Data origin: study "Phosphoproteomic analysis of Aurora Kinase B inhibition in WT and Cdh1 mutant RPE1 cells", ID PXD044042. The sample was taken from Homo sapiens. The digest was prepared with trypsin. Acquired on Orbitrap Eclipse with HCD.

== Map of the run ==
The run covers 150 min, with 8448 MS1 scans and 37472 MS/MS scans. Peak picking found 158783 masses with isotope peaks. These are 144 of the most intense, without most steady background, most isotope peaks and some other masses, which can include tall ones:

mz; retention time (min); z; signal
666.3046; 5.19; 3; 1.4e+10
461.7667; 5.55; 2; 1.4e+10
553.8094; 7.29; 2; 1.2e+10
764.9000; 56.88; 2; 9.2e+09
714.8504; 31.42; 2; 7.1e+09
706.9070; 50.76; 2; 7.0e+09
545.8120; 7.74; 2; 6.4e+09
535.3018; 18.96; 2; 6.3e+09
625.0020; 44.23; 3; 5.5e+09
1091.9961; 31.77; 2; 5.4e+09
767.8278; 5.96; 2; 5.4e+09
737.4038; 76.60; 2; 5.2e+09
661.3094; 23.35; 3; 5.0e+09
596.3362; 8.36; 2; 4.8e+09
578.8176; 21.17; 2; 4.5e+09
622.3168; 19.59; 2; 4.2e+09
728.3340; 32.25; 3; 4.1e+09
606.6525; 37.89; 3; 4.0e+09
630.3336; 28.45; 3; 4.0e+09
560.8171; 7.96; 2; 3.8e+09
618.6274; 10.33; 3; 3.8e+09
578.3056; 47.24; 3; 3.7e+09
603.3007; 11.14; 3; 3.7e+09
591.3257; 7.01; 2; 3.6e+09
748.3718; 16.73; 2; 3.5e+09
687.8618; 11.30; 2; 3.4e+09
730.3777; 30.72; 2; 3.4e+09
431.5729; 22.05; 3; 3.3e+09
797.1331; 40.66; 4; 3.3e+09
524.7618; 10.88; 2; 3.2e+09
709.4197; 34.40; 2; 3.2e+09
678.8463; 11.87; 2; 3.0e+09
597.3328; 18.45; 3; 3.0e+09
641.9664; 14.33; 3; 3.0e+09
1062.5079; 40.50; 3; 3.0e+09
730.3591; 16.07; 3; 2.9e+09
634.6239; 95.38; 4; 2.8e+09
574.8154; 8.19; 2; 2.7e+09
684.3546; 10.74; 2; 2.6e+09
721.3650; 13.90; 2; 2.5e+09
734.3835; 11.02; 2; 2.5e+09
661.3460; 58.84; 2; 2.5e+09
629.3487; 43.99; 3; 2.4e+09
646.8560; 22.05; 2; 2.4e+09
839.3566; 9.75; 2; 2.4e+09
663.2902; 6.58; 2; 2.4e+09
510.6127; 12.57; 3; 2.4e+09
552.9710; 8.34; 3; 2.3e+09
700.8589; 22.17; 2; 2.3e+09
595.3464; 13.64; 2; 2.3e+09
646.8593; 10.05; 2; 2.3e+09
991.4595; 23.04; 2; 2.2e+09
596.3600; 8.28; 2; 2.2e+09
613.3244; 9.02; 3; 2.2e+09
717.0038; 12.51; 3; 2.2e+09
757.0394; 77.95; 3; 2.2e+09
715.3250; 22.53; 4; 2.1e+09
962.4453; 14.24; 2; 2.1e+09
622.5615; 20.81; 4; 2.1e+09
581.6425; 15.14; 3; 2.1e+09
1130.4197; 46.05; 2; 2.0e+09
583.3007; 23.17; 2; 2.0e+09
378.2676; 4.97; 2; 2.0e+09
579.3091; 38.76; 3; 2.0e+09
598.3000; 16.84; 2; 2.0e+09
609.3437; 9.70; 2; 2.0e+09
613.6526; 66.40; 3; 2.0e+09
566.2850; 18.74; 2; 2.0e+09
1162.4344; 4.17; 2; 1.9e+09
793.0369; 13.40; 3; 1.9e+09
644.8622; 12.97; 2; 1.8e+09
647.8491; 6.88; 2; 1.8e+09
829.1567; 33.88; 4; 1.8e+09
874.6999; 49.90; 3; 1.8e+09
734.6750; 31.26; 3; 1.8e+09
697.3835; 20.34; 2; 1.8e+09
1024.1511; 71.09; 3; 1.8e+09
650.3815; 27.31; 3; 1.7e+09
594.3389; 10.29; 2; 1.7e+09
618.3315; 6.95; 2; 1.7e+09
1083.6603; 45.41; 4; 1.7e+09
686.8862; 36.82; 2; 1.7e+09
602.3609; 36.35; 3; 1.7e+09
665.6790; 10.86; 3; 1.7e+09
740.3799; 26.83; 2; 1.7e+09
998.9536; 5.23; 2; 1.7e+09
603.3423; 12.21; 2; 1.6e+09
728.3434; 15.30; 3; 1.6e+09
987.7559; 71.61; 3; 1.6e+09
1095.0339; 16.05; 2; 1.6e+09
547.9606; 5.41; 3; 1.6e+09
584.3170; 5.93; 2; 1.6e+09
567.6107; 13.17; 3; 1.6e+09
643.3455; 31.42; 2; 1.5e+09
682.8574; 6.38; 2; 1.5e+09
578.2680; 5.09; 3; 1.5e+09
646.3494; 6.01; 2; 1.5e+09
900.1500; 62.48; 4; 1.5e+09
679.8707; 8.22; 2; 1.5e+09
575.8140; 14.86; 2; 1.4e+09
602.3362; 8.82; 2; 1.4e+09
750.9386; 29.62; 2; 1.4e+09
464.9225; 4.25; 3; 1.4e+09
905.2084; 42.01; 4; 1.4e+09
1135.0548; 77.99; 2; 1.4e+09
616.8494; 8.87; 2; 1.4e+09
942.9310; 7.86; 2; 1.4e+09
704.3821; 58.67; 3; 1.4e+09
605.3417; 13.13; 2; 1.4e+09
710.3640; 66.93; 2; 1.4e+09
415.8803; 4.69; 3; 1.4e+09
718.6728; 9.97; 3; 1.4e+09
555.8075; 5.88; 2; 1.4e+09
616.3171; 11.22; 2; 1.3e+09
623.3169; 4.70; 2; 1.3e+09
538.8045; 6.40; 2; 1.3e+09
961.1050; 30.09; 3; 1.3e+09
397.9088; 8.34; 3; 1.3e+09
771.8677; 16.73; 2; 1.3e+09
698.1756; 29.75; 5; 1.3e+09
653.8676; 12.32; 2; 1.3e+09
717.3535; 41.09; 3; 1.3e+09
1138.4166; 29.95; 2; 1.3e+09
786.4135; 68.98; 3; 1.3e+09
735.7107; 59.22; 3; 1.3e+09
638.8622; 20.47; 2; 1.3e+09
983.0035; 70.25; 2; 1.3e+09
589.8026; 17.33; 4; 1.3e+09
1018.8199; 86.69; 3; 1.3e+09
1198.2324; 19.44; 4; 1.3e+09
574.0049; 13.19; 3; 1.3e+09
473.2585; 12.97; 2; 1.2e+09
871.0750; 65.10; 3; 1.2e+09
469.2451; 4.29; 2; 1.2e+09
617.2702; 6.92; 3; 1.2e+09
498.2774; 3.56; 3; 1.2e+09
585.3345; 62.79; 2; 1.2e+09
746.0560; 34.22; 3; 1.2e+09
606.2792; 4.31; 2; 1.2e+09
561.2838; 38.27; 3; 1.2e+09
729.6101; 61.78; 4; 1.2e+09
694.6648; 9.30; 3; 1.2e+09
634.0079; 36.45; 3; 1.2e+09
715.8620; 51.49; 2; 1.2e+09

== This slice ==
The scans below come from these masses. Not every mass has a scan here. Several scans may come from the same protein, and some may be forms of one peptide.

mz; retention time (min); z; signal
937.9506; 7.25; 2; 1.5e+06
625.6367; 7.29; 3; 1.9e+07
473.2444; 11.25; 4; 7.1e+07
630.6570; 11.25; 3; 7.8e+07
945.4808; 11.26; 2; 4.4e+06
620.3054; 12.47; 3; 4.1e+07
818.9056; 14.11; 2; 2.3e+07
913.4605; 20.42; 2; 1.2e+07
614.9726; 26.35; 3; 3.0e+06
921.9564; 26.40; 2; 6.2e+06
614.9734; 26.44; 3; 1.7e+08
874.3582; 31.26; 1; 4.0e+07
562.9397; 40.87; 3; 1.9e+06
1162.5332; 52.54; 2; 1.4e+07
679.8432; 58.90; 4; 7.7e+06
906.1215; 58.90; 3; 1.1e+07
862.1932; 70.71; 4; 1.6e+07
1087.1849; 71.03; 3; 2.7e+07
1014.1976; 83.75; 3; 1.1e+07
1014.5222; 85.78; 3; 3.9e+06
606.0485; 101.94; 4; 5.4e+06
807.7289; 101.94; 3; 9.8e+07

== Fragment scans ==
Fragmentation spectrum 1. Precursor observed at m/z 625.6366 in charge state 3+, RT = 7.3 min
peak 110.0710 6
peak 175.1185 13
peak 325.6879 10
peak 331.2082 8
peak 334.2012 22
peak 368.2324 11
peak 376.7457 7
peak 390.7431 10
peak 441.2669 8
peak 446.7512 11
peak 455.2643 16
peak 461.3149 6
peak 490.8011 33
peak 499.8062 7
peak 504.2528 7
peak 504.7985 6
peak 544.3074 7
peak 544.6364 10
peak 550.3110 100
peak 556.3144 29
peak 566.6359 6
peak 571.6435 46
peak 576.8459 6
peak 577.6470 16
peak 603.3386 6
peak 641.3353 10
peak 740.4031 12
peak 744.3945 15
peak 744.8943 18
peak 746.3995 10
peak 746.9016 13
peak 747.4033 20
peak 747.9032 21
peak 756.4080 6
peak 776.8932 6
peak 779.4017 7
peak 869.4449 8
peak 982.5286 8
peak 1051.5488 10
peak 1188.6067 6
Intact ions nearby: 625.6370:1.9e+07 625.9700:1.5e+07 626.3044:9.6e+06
Matched peaks:
  175.1185 y1
  461.3149 b1
  504.2528 b5++
  334.2012 b3-H3PO4++
  390.7431 b4-H3PO4++
  455.2643 b5-H3PO4++
  504.7985 b6-H3PO4++
  110.0710 immonium H
Candidate peptides:
- [TMTpro]-RHS[Phospho]LEVM[Oxidation]NSM[Oxidation]VR - 0.98

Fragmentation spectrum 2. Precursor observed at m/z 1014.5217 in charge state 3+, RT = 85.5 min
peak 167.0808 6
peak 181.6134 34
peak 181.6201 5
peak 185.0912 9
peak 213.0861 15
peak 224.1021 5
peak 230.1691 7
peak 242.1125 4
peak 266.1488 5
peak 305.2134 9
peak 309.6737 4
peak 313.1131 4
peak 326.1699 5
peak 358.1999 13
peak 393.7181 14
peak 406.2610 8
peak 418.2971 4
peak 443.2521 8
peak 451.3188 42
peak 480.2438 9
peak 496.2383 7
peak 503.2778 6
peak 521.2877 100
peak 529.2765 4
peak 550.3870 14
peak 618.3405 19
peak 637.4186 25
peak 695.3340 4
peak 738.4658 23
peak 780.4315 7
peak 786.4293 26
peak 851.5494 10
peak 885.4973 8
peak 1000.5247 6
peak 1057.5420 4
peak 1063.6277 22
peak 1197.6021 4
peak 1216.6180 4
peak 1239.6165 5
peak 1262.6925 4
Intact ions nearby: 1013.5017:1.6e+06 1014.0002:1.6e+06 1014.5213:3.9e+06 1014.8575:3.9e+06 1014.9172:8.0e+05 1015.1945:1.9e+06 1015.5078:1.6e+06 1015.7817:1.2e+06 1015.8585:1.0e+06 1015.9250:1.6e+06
Matched peaks:
  451.3188 y1
  550.3870 y2
  637.4186 y3
  738.4658 y4
  851.5494 y5
  1063.6277 y7
  406.2610 b1
  521.2877 b2
  618.3405 b3
  786.4293 b5
  885.4973 b6
  1000.5247 b7
  1057.5420 b8
  780.4315 y12-NH3++
  503.2778 b2-H2O
  1197.6021 b10-H3PO4
  167.0808 int(PS-H2O)
  185.0912 int(PS)
  213.0861 int(DP)
  224.1021 int(GPS-H2O)
  242.1125 int(GPS)
  266.1488 int(PPA)
  326.1699 int(PDL)
  480.2438 int(PPAVN[Deamidated])
  305.2134 whole tag
Candidate peptides:
- [TMTpro]-TDPPAVN[Deamidated]GAS[Phospho]LGPSISEPDLTSVK[TMTpro] - 0.90

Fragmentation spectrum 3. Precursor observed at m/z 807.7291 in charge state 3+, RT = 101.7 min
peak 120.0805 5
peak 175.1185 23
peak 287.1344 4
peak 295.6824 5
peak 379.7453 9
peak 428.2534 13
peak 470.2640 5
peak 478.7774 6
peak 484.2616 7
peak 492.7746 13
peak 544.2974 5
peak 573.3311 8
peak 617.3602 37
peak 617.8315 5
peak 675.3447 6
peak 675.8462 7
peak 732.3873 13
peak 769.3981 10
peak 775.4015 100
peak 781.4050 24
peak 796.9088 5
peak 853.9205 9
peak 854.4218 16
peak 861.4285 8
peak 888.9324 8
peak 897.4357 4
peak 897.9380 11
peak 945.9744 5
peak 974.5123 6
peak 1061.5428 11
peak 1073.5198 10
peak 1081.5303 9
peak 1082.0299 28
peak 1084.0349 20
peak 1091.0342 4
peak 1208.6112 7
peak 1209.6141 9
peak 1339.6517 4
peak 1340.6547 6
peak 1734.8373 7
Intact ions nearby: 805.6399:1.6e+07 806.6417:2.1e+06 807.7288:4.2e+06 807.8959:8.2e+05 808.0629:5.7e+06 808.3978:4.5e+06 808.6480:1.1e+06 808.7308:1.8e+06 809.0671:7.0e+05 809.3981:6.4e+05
Matched peaks:
  175.1185 y1
  617.3602 y5
  732.3873 y6
  861.4285 y7
  974.5123 y8
  1061.5428 y9
  1208.6112 y10
  1339.6517 y11
  295.6824 b2++
  287.1344 y2-NH3
  573.3311 b2-NH3
  428.2534 b5-H3PO4++
  492.7746 b6-H3PO4++
  675.3447 b9-H3PO4++
  853.9205 b12-H3PO4++
  897.4357 b13-H3PO4++
  120.0805 immonium F
  675.8462 b9-H3PO4++ M+1
  854.4218 b12-H3PO4++ M+1
  1209.6141 y10 M+1
  1340.6547 y11 M+1
Candidate peptides:
- [TMTpro]-ERPVS[Phospho]EMFSLEDSIIER - 0.99

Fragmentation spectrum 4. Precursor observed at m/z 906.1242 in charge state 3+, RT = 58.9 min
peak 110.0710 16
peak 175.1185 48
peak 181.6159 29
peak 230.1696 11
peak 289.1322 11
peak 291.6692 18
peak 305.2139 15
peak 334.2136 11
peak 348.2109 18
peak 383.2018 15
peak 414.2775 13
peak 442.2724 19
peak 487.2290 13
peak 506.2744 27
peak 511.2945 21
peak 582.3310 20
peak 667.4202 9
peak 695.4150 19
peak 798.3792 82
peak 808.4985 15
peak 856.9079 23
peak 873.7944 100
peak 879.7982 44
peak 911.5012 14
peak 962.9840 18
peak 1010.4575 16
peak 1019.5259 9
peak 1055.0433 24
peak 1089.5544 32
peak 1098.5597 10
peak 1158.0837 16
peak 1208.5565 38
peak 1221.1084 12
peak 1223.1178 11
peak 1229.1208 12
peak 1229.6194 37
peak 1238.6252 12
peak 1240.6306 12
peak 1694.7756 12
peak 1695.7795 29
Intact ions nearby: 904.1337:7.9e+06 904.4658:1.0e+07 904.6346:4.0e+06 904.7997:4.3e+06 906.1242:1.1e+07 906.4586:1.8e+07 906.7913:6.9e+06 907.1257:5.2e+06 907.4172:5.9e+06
Matched peaks:
  175.1185 y1
  506.2744 y4
  798.3792 y6
  1010.4575 y8
  1208.5565 y10
  442.2724 b1
  289.1322 y2-NH3
  1694.7756 y14-NH3
  511.2945 b2-H3PO4
  582.3310 b3-H3PO4
  291.6692 b3-H3PO4++
  695.4150 b4-H3PO4
  348.2109 b4-H3PO4++
  808.4985 b5-H3PO4
  414.2775 a1
  110.0710 immonium H
  305.2139 whole tag
Candidate peptides:
- [TMTpro]-HS[Phospho]AIIVPSYRPTPDYETVMR - 0.99

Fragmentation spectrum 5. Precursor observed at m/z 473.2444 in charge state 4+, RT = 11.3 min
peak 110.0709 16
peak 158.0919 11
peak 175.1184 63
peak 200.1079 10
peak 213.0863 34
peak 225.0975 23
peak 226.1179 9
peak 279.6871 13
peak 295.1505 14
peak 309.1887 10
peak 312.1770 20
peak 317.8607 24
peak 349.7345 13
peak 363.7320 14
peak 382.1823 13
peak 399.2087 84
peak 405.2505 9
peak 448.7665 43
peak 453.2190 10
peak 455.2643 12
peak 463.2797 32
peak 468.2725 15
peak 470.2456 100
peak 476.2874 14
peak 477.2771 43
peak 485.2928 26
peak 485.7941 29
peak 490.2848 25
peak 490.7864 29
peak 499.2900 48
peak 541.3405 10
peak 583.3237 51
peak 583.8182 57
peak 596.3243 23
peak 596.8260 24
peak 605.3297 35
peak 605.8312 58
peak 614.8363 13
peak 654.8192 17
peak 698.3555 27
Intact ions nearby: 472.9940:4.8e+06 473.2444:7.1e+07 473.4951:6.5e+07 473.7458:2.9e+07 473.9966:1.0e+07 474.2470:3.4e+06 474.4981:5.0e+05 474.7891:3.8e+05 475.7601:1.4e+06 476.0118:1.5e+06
Matched peaks:
  175.1184 y1
  312.1770 y2
  399.2087 y3
  200.1079 y3++
  470.2456 y4
  583.3237 y5
  698.3555 y6
  279.6871 b2++
  363.7320 b4++
  158.0919 y1-NH3
  295.1505 y2-NH3
  382.1823 y3-NH3
  453.2190 y4-NH3
  541.3405 b2-NH3
  405.2505 b5-H3PO4++
  448.7665 b6-H3PO4++
  499.2900 b7-H3PO4++
  605.3297 b9-H3PO4++
  213.0863 int(PD)
  225.0975 int(SH)
  110.0709 immonium H
Candidate peptides:
- [TMTpro]-PRPAT[Phospho]STPDLASHR - 0.65
- [TMTpro]-PRPATS[Phospho]TPDLASHR - 0.30

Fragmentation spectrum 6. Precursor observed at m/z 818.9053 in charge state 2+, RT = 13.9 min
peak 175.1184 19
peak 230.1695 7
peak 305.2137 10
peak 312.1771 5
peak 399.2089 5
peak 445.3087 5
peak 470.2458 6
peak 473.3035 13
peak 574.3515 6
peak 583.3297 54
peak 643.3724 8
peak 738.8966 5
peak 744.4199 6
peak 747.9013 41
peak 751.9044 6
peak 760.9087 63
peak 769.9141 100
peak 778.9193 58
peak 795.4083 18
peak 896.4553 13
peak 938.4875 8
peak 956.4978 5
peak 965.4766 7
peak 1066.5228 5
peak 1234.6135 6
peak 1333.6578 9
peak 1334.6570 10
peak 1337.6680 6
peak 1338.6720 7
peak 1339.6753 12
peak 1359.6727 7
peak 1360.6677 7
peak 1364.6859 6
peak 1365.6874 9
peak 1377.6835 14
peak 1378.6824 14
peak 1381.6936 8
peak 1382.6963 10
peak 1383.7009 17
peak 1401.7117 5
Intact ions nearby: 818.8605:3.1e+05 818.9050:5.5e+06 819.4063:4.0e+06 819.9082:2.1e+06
Matched peaks:
  175.1184 y1
  312.1771 y2
  399.2089 y3
  470.2458 y4
  583.3297 y5
  795.4083 y7
  896.4553 y8
  473.3035 b2
  574.3515 b3
  965.4766 y9-H3PO4
  1066.5228 y10-H3PO4
  643.3724 b4-H3PO4
  744.4199 b5-H3PO4
  956.4978 b7-H3PO4
  445.3087 a2
  769.9141 p-H3PO4++
  305.2137 whole tag
Candidate peptides:
- [TMTpro]-PATS[Phospho]TPDLASHR - 0.90
- [TMTpro]-PATST[Phospho]PDLASHR - 0.05

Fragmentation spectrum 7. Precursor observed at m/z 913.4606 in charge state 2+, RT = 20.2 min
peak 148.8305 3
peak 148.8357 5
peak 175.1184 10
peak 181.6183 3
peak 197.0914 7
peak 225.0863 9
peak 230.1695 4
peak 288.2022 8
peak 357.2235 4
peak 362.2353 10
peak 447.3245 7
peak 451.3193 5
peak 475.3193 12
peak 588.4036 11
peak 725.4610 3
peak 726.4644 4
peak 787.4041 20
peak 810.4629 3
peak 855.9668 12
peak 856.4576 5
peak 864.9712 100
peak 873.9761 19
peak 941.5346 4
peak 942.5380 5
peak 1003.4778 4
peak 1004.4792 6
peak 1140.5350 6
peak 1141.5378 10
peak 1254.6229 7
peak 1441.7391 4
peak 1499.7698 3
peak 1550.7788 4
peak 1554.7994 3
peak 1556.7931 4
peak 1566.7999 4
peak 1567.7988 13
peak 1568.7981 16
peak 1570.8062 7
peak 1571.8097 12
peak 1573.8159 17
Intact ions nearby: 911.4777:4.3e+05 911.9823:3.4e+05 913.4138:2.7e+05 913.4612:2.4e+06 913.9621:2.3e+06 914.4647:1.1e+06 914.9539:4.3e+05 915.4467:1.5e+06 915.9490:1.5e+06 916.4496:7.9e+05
Matched peaks:
  175.1184 y1
  288.2022 y2
  362.2353 b1
  475.3193 b2
  588.4036 b3
  725.4610 b4
  941.5346 b6
  357.2235 y3-H3PO4
  787.4041 y7-H3PO4
  1003.4778 y9-H3PO4
  1140.5350 y10-H3PO4
  447.3245 a2
  942.5380 b6 M+1
Candidate peptides:
- [TMTpro]-GILHTDSQSQS[Phospho]LR - 0.75
- [TMTpro]-GILHTDS[Phospho]QSQSLR - 0.10
- [TMTpro]-GILHTDSQS[Phospho]QSLR - 0.10

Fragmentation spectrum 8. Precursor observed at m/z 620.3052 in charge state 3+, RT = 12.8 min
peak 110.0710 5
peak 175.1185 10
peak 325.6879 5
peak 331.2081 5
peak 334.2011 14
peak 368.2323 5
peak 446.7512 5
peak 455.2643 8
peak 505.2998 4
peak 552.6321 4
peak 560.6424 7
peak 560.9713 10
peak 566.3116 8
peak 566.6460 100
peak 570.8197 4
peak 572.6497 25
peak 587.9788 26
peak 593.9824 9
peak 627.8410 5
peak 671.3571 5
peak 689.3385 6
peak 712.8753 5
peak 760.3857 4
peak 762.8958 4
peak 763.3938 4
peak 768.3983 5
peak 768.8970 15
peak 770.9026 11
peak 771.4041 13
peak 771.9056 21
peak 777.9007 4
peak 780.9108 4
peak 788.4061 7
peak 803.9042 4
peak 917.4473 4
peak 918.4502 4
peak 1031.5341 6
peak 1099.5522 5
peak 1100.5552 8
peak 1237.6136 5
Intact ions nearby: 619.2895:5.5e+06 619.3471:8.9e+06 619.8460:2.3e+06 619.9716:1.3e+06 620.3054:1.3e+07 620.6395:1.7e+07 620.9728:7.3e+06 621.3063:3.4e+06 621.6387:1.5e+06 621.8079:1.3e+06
Matched peaks:
  175.1185 y1
  689.3385 y6-CH4SO
  788.4061 y7-CH4SO
  917.4473 y8-CH4SO
  334.2011 b3-H3PO4++
  455.2643 b5-H3PO4++
  110.0710 immonium H
  918.4502 y8-CH4SO M+1
Candidate peptides:
- [TMTpro]-RHS[Phospho]LEVM[Oxidation]NSMVR - 0.45
- [TMTpro]-RHS[Phospho]LEVMNSM[Oxidation]VR - 0.45

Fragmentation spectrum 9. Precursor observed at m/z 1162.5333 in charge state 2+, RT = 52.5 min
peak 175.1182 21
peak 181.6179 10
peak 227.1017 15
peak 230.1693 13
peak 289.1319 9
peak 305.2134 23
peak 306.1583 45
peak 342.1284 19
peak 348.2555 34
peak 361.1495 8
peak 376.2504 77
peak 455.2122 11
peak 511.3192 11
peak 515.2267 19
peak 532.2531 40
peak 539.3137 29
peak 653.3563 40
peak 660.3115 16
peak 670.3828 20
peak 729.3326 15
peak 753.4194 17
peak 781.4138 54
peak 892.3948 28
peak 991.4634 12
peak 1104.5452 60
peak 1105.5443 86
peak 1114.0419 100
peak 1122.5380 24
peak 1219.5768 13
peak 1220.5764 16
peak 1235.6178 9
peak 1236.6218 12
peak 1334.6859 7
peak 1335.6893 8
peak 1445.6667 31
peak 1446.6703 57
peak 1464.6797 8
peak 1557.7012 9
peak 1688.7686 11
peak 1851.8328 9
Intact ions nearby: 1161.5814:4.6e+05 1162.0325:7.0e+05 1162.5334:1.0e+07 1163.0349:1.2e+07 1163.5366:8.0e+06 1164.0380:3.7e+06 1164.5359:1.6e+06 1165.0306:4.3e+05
Matched peaks:
  175.1182 y1
  306.1583 y2
  532.2531 y4
  660.3115 y5
  376.2504 b1
  539.3137 b2
  653.3563 b3
  781.4138 b4
  1122.5380 b7
  1235.6178 b8
  1334.6859 b9
  289.1319 y2-NH3
  515.2267 y4-NH3
  729.3326 y6-H3PO4
  892.3948 y7-H3PO4
  991.4634 y8-H3PO4
  1219.5768 y10-H3PO4
  1445.6667 y12-H3PO4
  348.2555 a1
  511.3192 a2
  753.4194 a4
  227.1017 int(PE)
  342.1284 int(PED)
  455.2122 int(PEDL)
  305.2134 whole tag
  1220.5764 y10-H3PO4 M+1
  1236.6218 b8 M+1
  1335.6893 b9 M+1
Candidate peptides:
- [TMTpro]-AYNQPEDLVYS[Phospho]QPEMR - 0.99

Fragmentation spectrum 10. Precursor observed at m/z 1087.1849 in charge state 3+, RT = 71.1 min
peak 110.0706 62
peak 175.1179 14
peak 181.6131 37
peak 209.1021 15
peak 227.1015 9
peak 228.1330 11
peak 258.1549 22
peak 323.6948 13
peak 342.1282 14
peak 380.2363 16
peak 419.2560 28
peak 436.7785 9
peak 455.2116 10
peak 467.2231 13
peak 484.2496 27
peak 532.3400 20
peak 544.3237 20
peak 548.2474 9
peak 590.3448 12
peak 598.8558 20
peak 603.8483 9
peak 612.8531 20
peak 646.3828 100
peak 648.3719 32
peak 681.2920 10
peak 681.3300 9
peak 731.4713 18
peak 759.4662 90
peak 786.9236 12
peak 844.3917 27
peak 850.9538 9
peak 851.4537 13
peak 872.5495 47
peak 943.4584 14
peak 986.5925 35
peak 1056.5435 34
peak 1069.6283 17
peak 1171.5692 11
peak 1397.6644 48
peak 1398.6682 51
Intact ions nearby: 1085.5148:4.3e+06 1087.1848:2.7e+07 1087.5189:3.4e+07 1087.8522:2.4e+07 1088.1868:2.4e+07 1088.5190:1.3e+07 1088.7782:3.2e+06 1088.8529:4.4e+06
Matched peaks:
  175.1179 y1
  548.2474 y4
  419.2560 b1
  532.3400 b2
  646.3828 b3
  759.4662 b4
  872.5495 b5
  986.5925 b6
  612.8531 b8++
  648.3719 b9++
  786.9236 b11++
  850.9538 b12++
  258.1549 y2-CH4SO
  484.2496 y4-CH4SO
  1069.6283 b7-H2O
  603.8483 b8-H2O++
  731.4713 a4
  209.1021 int(HA)
  227.1015 int(PE)
  228.1330 int(LN)
  342.1282 int(PED)
  455.2116 int(PEDL)
  110.0706 immonium H
  851.4537 b12++ M+1
Candidate peptides:
- [TMTpro]-NLNIINTHAYNQPEDLVYS[Phospho]QPEM[Oxidation]R - 0.60
- [TMTpro]-NLNIINTHAYNQPEDLVY[Phospho]SQPEM[Oxidation]R - 0.35

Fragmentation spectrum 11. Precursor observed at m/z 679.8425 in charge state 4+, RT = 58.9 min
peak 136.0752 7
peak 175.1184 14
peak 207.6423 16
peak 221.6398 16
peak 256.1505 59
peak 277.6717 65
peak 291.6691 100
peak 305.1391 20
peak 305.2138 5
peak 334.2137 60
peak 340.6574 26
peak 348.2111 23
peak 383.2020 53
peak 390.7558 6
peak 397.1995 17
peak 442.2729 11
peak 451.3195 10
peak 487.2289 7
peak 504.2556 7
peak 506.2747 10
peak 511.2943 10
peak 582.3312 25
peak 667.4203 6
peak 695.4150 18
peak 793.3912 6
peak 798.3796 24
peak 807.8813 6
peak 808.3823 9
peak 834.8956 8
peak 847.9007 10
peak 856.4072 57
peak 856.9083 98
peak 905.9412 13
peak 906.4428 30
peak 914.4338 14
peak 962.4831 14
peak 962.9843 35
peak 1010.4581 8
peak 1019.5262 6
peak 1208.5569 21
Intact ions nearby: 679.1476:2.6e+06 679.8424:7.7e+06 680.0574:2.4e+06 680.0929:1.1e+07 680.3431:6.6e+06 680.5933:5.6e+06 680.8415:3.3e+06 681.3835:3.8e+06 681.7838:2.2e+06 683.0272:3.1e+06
Same neutral mass as scan 4, at another charge and at about the same time. Recurring here: scan 4's b1, y1, y4, y6, y8 and y10.
Matched peaks:
  175.1184 y1
  506.2747 y4
  798.3796 y6
  1010.4581 y8
  1208.5569 y10
  807.8813 y13++
  856.4072 y14++
  905.9412 y15++
  962.4831 y16++
  442.2729 b1
  221.6398 b1++
  305.1391 b2++
  340.6574 b3++
  793.3912 b4
  397.1995 b4++
  847.9007 y14-NH3++
  511.2943 b2-H3PO4
  256.1505 b2-H3PO4++
  582.3312 b3-H3PO4
  291.6691 b3-H3PO4++
  695.4150 b4-H3PO4
  348.2111 b4-H3PO4++
  504.2556 int(PSYR)
  136.0752 immonium Y
  305.2138 whole tag
  808.3823 y13++ M+1
  856.9083 y14++ M+1
Candidate peptides:
- [TMTpro]-HS[Phospho]AIIVPSYRPTPDYETVMR - 0.99

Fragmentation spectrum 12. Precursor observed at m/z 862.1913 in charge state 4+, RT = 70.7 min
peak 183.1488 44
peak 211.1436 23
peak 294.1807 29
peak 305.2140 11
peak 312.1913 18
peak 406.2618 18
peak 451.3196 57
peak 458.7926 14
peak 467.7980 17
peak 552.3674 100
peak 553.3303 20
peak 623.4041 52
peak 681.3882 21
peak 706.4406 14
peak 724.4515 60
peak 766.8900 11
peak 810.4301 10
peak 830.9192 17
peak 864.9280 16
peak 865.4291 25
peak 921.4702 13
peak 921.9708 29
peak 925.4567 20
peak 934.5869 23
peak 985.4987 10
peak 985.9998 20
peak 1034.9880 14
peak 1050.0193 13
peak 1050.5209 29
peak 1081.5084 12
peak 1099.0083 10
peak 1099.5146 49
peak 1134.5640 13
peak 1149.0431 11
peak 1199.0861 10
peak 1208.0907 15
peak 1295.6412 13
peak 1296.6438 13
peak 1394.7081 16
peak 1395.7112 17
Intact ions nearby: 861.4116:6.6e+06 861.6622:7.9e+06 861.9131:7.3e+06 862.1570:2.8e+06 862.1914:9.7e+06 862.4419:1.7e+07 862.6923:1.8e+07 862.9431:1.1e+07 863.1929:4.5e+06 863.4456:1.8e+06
Matched peaks:
  451.3196 y1
  552.3674 y2
  623.4041 y3
  724.4515 y4
  934.5869 y6
  467.7980 y6++
  406.2618 b1
  553.3303 b2
  681.3882 b3
  810.4301 b4
  925.4567 b5
  1099.5146 b7
  1295.6412 b9
  1394.7081 b10
  1099.0083 b16++
  706.4406 y4-H2O
  458.7926 y6-H2O++
  1081.5084 b7-H2O
  864.9280 b13-H3PO4++
  921.4702 b14-H3PO4++
  985.4987 b15-H3PO4++
  1050.0193 b16-H3PO4++
  183.1488 int(PL-CO)
  211.1436 int(PL)
  294.1807 int(PLT-H2O)
  312.1913 int(PLT)
  305.2140 whole tag
  865.4291 b13-H3PO4++ M+1
  985.9998 b15-H3PO4++ M+1
  1050.5209 b16-H3PO4++ M+1
  1296.6438 b9 M+1
  1395.7112 b10 M+1
Candidate peptides:
- [TMTpro]-TFQEDSSPVVHQS[Phospho]LQEVSEPLTATK[TMTpro] - 0.98

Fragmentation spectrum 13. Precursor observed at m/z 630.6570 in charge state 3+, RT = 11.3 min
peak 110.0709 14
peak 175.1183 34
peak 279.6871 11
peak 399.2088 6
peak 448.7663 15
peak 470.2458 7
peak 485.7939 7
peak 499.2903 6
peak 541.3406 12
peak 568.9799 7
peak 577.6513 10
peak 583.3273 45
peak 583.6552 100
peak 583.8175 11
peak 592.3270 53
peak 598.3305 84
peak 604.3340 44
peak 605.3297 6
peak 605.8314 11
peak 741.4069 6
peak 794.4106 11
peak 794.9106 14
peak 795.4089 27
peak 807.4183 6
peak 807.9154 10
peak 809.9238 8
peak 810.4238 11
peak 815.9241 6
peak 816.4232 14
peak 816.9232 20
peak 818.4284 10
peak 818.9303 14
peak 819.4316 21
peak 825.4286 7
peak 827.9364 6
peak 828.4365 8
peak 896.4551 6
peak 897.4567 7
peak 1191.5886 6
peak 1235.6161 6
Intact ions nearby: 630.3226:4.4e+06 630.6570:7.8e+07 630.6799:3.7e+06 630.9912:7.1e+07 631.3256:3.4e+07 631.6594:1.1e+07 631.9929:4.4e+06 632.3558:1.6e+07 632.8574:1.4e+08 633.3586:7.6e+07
Against scan 6, this peptide measures about 253.15 Da heavier. Shared peaks include scan 6's y1, y3, y4, y5, y7 and y8.
Matched peaks:
  175.1183 y1
  399.2088 y3
  470.2458 y4
  583.3273 y5
  795.4089 y7
  896.4551 y8
  279.6871 b2++
  541.3406 b2-NH3
  448.7663 b6-H3PO4++
  499.2903 b7-H3PO4++
  605.3297 b9-H3PO4++
  110.0709 immonium H
Candidate peptides:
- [TMTpro]-PRPATS[Phospho]TPDLASHR - 0.80
- [TMTpro]-PRPAT[Phospho]STPDLASHR - 0.15

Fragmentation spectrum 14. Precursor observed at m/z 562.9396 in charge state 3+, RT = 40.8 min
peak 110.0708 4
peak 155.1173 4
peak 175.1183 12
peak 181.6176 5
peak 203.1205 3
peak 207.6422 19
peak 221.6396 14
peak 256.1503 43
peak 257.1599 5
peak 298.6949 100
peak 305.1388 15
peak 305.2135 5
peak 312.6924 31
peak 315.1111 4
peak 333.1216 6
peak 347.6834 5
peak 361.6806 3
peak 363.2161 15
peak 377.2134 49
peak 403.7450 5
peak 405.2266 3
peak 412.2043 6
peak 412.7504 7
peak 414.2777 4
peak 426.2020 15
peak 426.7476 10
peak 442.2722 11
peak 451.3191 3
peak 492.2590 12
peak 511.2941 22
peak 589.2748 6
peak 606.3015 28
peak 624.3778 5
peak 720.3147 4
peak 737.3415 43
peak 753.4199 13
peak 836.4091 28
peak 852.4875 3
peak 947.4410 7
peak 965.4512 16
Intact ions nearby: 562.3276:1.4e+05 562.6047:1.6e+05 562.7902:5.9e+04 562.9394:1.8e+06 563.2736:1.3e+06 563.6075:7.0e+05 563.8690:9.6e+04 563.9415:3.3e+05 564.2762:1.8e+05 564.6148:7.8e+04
Matched peaks:
  175.1183 y1
  405.2266 y3
  492.2590 y4
  606.3015 y5
  737.3415 y6
  836.4091 y7
  965.4512 y8
  442.2722 b1
  221.6396 b1++
  305.1388 b2++
  361.6806 b3++
  426.2020 b4++
  257.1599 y2-NH3
  589.2748 y5-NH3
  720.3147 y6-NH3
  947.4410 y8-H2O
  511.2941 b2-H3PO4
  256.1503 b2-H3PO4++
  624.3778 b3-H3PO4
  312.6924 b3-H3PO4++
  753.4199 b4-H3PO4
  377.2134 b4-H3PO4++
  852.4875 b5-H3PO4
  426.7476 b5-H3PO4++
  414.2777 a1
  315.1111 int(MNS-H2O)
  333.1216 int(MNS)
  110.0708 immonium H
  305.2135 whole tag
Candidate peptides:
- [TMTpro]-HS[Phospho]LEVMNSMVR - 0.99

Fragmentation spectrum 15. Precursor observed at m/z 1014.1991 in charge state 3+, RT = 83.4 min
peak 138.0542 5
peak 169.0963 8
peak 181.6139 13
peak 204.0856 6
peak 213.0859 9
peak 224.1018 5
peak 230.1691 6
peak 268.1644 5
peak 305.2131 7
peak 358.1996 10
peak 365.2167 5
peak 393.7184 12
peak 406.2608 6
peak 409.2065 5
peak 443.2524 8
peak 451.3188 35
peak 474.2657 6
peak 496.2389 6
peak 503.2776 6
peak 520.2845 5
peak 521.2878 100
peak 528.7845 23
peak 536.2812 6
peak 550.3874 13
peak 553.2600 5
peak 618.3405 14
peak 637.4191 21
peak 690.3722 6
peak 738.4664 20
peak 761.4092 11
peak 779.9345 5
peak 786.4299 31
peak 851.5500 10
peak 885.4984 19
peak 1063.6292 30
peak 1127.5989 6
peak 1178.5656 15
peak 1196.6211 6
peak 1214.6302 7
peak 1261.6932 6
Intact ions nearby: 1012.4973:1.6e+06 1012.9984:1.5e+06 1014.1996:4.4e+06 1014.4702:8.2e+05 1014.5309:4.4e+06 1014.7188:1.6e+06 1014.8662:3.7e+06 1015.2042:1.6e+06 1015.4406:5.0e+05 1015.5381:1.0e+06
Against scan 2, the neutral mass is about 0.97 Da lighter. The peaks in common include that scan's b5, b6, y1, y2, y3, y4, y5 and y7.
Matched peaks:
  451.3188 y1
  550.3874 y2
  637.4191 y3
  738.4664 y4
  851.5500 y5
  1063.6292 y7
  406.2608 b1
  521.2878 b2
  618.3405 b3
  786.4299 b5
  885.4984 b6
  1127.5989 b9
  1214.6302 b10
  1261.6932 y9-H3PO4
  779.9345 y12-H3PO4++
  503.2776 b2-H2O
  1196.6211 b10-H2O
  169.0963 int(PA)
  213.0859 int(DP)
  268.1644 int(PAV)
  365.2167 int(PPAV)
  536.2812 int(PPAVNG)
  305.2131 whole tag
Candidate peptides:
- [TMTpro]-TDPPAVNGASLGPSIS[Phospho]EPDLTSVK[TMTpro] - 0.80
- [TMTpro]-TDPPAVNGASLGPS[Phospho]ISEPDLTSVK[TMTpro] - 0.15

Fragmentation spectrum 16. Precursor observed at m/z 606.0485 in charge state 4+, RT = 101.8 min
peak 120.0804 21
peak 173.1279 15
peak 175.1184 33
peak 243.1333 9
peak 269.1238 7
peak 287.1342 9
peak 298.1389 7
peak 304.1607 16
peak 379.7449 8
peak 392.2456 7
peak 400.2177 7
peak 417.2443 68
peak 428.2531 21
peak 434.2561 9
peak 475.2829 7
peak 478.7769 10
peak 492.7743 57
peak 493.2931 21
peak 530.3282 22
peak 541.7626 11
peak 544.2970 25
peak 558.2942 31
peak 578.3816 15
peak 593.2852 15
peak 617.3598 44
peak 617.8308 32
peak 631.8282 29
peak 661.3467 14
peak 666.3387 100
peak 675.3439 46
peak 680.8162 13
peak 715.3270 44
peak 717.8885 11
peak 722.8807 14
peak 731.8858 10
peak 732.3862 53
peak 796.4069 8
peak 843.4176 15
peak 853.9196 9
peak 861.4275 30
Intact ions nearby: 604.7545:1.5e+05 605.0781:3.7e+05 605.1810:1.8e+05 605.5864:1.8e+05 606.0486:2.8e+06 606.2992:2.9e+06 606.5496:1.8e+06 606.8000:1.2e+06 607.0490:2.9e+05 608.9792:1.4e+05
Same neutral mass as scan 3, in a different charge state and at about the same time. Shared peaks include scan 3's y1, y5, y6 and y7.
Matched peaks:
  175.1184 y1
  304.1607 y2
  417.2443 y3
  530.3282 y4
  617.3598 y5
  732.3862 y6
  861.4275 y7
  434.2561 b1
  541.7626 b6++
  680.8162 b8++
  287.1342 y2-NH3
  400.2177 y3-NH3
  843.4176 y7-H2O
  428.2531 b5-H3PO4++
  492.7743 b6-H3PO4++
  558.2942 b7-H3PO4++
  631.8282 b8-H3PO4++
  675.3439 b9-H3PO4++
  715.3270 b9-H2O++
  731.8858 b10-H3PO4++
  796.4069 b11-H3PO4++
  853.9196 b12-H3PO4++
  243.1333 int(LE)
  120.0804 immonium F
Candidate peptides:
- [TMTpro]-ERPVS[Phospho]EMFSLEDSIIER - 0.99

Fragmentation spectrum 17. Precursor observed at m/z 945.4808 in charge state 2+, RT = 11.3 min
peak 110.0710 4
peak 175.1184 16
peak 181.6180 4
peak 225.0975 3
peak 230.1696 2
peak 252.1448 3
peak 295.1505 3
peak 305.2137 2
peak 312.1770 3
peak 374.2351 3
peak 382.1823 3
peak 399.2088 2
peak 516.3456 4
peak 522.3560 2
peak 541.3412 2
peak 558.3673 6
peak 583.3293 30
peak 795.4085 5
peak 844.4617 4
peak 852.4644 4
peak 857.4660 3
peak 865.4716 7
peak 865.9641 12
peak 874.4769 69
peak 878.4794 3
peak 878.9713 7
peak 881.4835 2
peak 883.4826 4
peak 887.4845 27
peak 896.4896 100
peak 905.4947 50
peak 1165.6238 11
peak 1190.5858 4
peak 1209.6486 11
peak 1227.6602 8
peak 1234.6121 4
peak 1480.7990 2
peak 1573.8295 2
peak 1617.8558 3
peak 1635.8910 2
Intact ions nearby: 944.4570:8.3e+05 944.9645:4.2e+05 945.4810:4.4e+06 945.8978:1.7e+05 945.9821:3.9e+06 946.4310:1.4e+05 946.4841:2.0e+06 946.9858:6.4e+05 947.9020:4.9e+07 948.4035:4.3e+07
Matched peaks:
  175.1184 y1
  312.1770 y2
  399.2088 y3
  583.3293 y5
  795.4085 y7
  558.3673 b2
  295.1505 y2-NH3
  382.1823 y3-NH3
  1234.6121 y12-H3PO4
  541.3412 b2-NH3
  1209.6486 b9-H3PO4
  1480.7990 b12-H3PO4
  1617.8558 b13-H3PO4
  896.4896 p-H3PO4++
  225.0975 int(SH)
  110.0710 immonium H
  305.2137 whole tag
Candidate peptides:
- [TMTpro]-PRPATST[Phospho]PDLASHR - 0.50
- [TMTpro]-PRPATS[Phospho]TPDLASHR - 0.25
- [TMTpro]-PRPAT[Phospho]STPDLASHR - 0.15

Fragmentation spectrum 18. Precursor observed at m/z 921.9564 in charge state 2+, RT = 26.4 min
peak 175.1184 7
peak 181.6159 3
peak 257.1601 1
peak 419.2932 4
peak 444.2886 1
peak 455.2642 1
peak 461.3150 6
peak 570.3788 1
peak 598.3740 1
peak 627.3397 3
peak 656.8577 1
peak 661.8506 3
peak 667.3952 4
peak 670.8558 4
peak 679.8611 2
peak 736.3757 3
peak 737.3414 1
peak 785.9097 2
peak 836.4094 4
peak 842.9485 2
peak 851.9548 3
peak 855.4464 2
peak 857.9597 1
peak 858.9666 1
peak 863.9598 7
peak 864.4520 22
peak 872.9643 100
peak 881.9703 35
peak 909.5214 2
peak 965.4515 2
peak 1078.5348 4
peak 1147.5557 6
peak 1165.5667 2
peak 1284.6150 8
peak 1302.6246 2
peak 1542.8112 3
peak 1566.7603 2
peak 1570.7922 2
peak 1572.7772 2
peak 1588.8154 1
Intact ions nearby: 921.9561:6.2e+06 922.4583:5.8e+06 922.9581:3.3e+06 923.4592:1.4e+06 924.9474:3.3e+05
Relative to scan 14, this peptide measures about 156.10 Da heavier. The peaks in common include that scan's y1, y6, y7 and y8. Moved by the same mass: scan 14's b1 to 598.3740 (b2 here).
Matched peaks:
  175.1184 y1
  737.3414 y6
  836.4094 y7
  965.4515 y8
  1078.5348 y9
  461.3150 b1
  598.3740 b2
  257.1601 y2-NH3
  1147.5557 y10-H3PO4
  1284.6150 y11-H3PO4
  667.3952 b3-H3PO4
  909.5214 b5-H3PO4
  627.3397 b8-H3PO4++
  670.8558 b9-H3PO4++
  736.3757 b10-H3PO4++
  785.9097 b11-H3PO4++
  570.3788 a2
  872.9643 p-H3PO4++
Candidate peptides:
- [TMTpro]-RHS[Phospho]LEVMNSMVR - 0.99

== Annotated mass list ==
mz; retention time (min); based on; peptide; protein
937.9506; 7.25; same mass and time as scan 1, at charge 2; [TMTpro]-RHS[Phospho]LEVM[Oxidation]NSM[Oxidation]VR; PTPN14
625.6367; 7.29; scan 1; [TMTpro]-RHS[Phospho]LEVM[Oxidation]NSM[Oxidation]VR; PTPN14
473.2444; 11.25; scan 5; [TMTpro]-PRPAT[Phospho]STPDLASHR (site uncertain); PTPN14
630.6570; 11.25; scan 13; [TMTpro]-PRPATS[Phospho]TPDLASHR (site uncertain); PTPN14
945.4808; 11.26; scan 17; [TMTpro]-PRPATST[Phospho]PDLASHR (site uncertain); PTPN14
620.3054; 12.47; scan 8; [TMTpro]-RHS[Phospho]LEVM[Oxidation]NSMVR (site uncertain); PTPN14
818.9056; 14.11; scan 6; [TMTpro]-PATS[Phospho]TPDLASHR (site uncertain); PTPN14
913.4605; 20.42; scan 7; [TMTpro]-GILHTDSQSQS[Phospho]LR (site uncertain); PTPN14
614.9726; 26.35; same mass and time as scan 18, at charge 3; [TMTpro]-RHS[Phospho]LEVMNSMVR; PTPN14
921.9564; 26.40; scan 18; [TMTpro]-RHS[Phospho]LEVMNSMVR; PTPN14
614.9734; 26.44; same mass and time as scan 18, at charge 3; [TMTpro]-RHS[Phospho]LEVMNSMVR; PTPN14
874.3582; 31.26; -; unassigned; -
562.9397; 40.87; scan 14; [TMTpro]-HS[Phospho]LEVMNSMVR; PTPN14
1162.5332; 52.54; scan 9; [TMTpro]-AYNQPEDLVYS[Phospho]QPEMR; PTPN14
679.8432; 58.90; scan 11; [TMTpro]-HS[Phospho]AIIVPSYRPTPDYETVMR; PTPN14
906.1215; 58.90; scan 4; [TMTpro]-HS[Phospho]AIIVPSYRPTPDYETVMR; PTPN14
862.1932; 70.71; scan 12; [TMTpro]-TFQEDSSPVVHQS[Phospho]LQEVSEPLTATK[TMTpro]; PTPN14
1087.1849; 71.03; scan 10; [TMTpro]-NLNIINTHAYNQPEDLVYS[Phospho]QPEM[Oxidation]R (site uncertain); PTPN14
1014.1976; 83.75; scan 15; [TMTpro]-TDPPAVNGASLGPSIS[Phospho]EPDLTSVK[TMTpro] (site uncertain); PTPN14
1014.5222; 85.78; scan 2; [TMTpro]-TDPPAVN[Deamidated]GAS[Phospho]LGPSISEPDLTSVK[TMTpro]; PTPN14
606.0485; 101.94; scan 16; [TMTpro]-ERPVS[Phospho]EMFSLEDSIIER; PTPN14
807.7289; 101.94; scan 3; [TMTpro]-ERPVS[Phospho]EMFSLEDSIIER; PTPN14

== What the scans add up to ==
- Scans 1, 2, 3, 4, 5, 6, 7, 8, 9, 10, 11, 12, 13, 14, 15, 16, 17 and 18: 11 peptides of Tyrosine-protein phosphatase non-receptor type 14 (PTPN14, Q15678). These scans cover residues 431-450, 455-491, 573-586, 608-632, 640-651, 794-817 and 827-843 of its 1187 residues.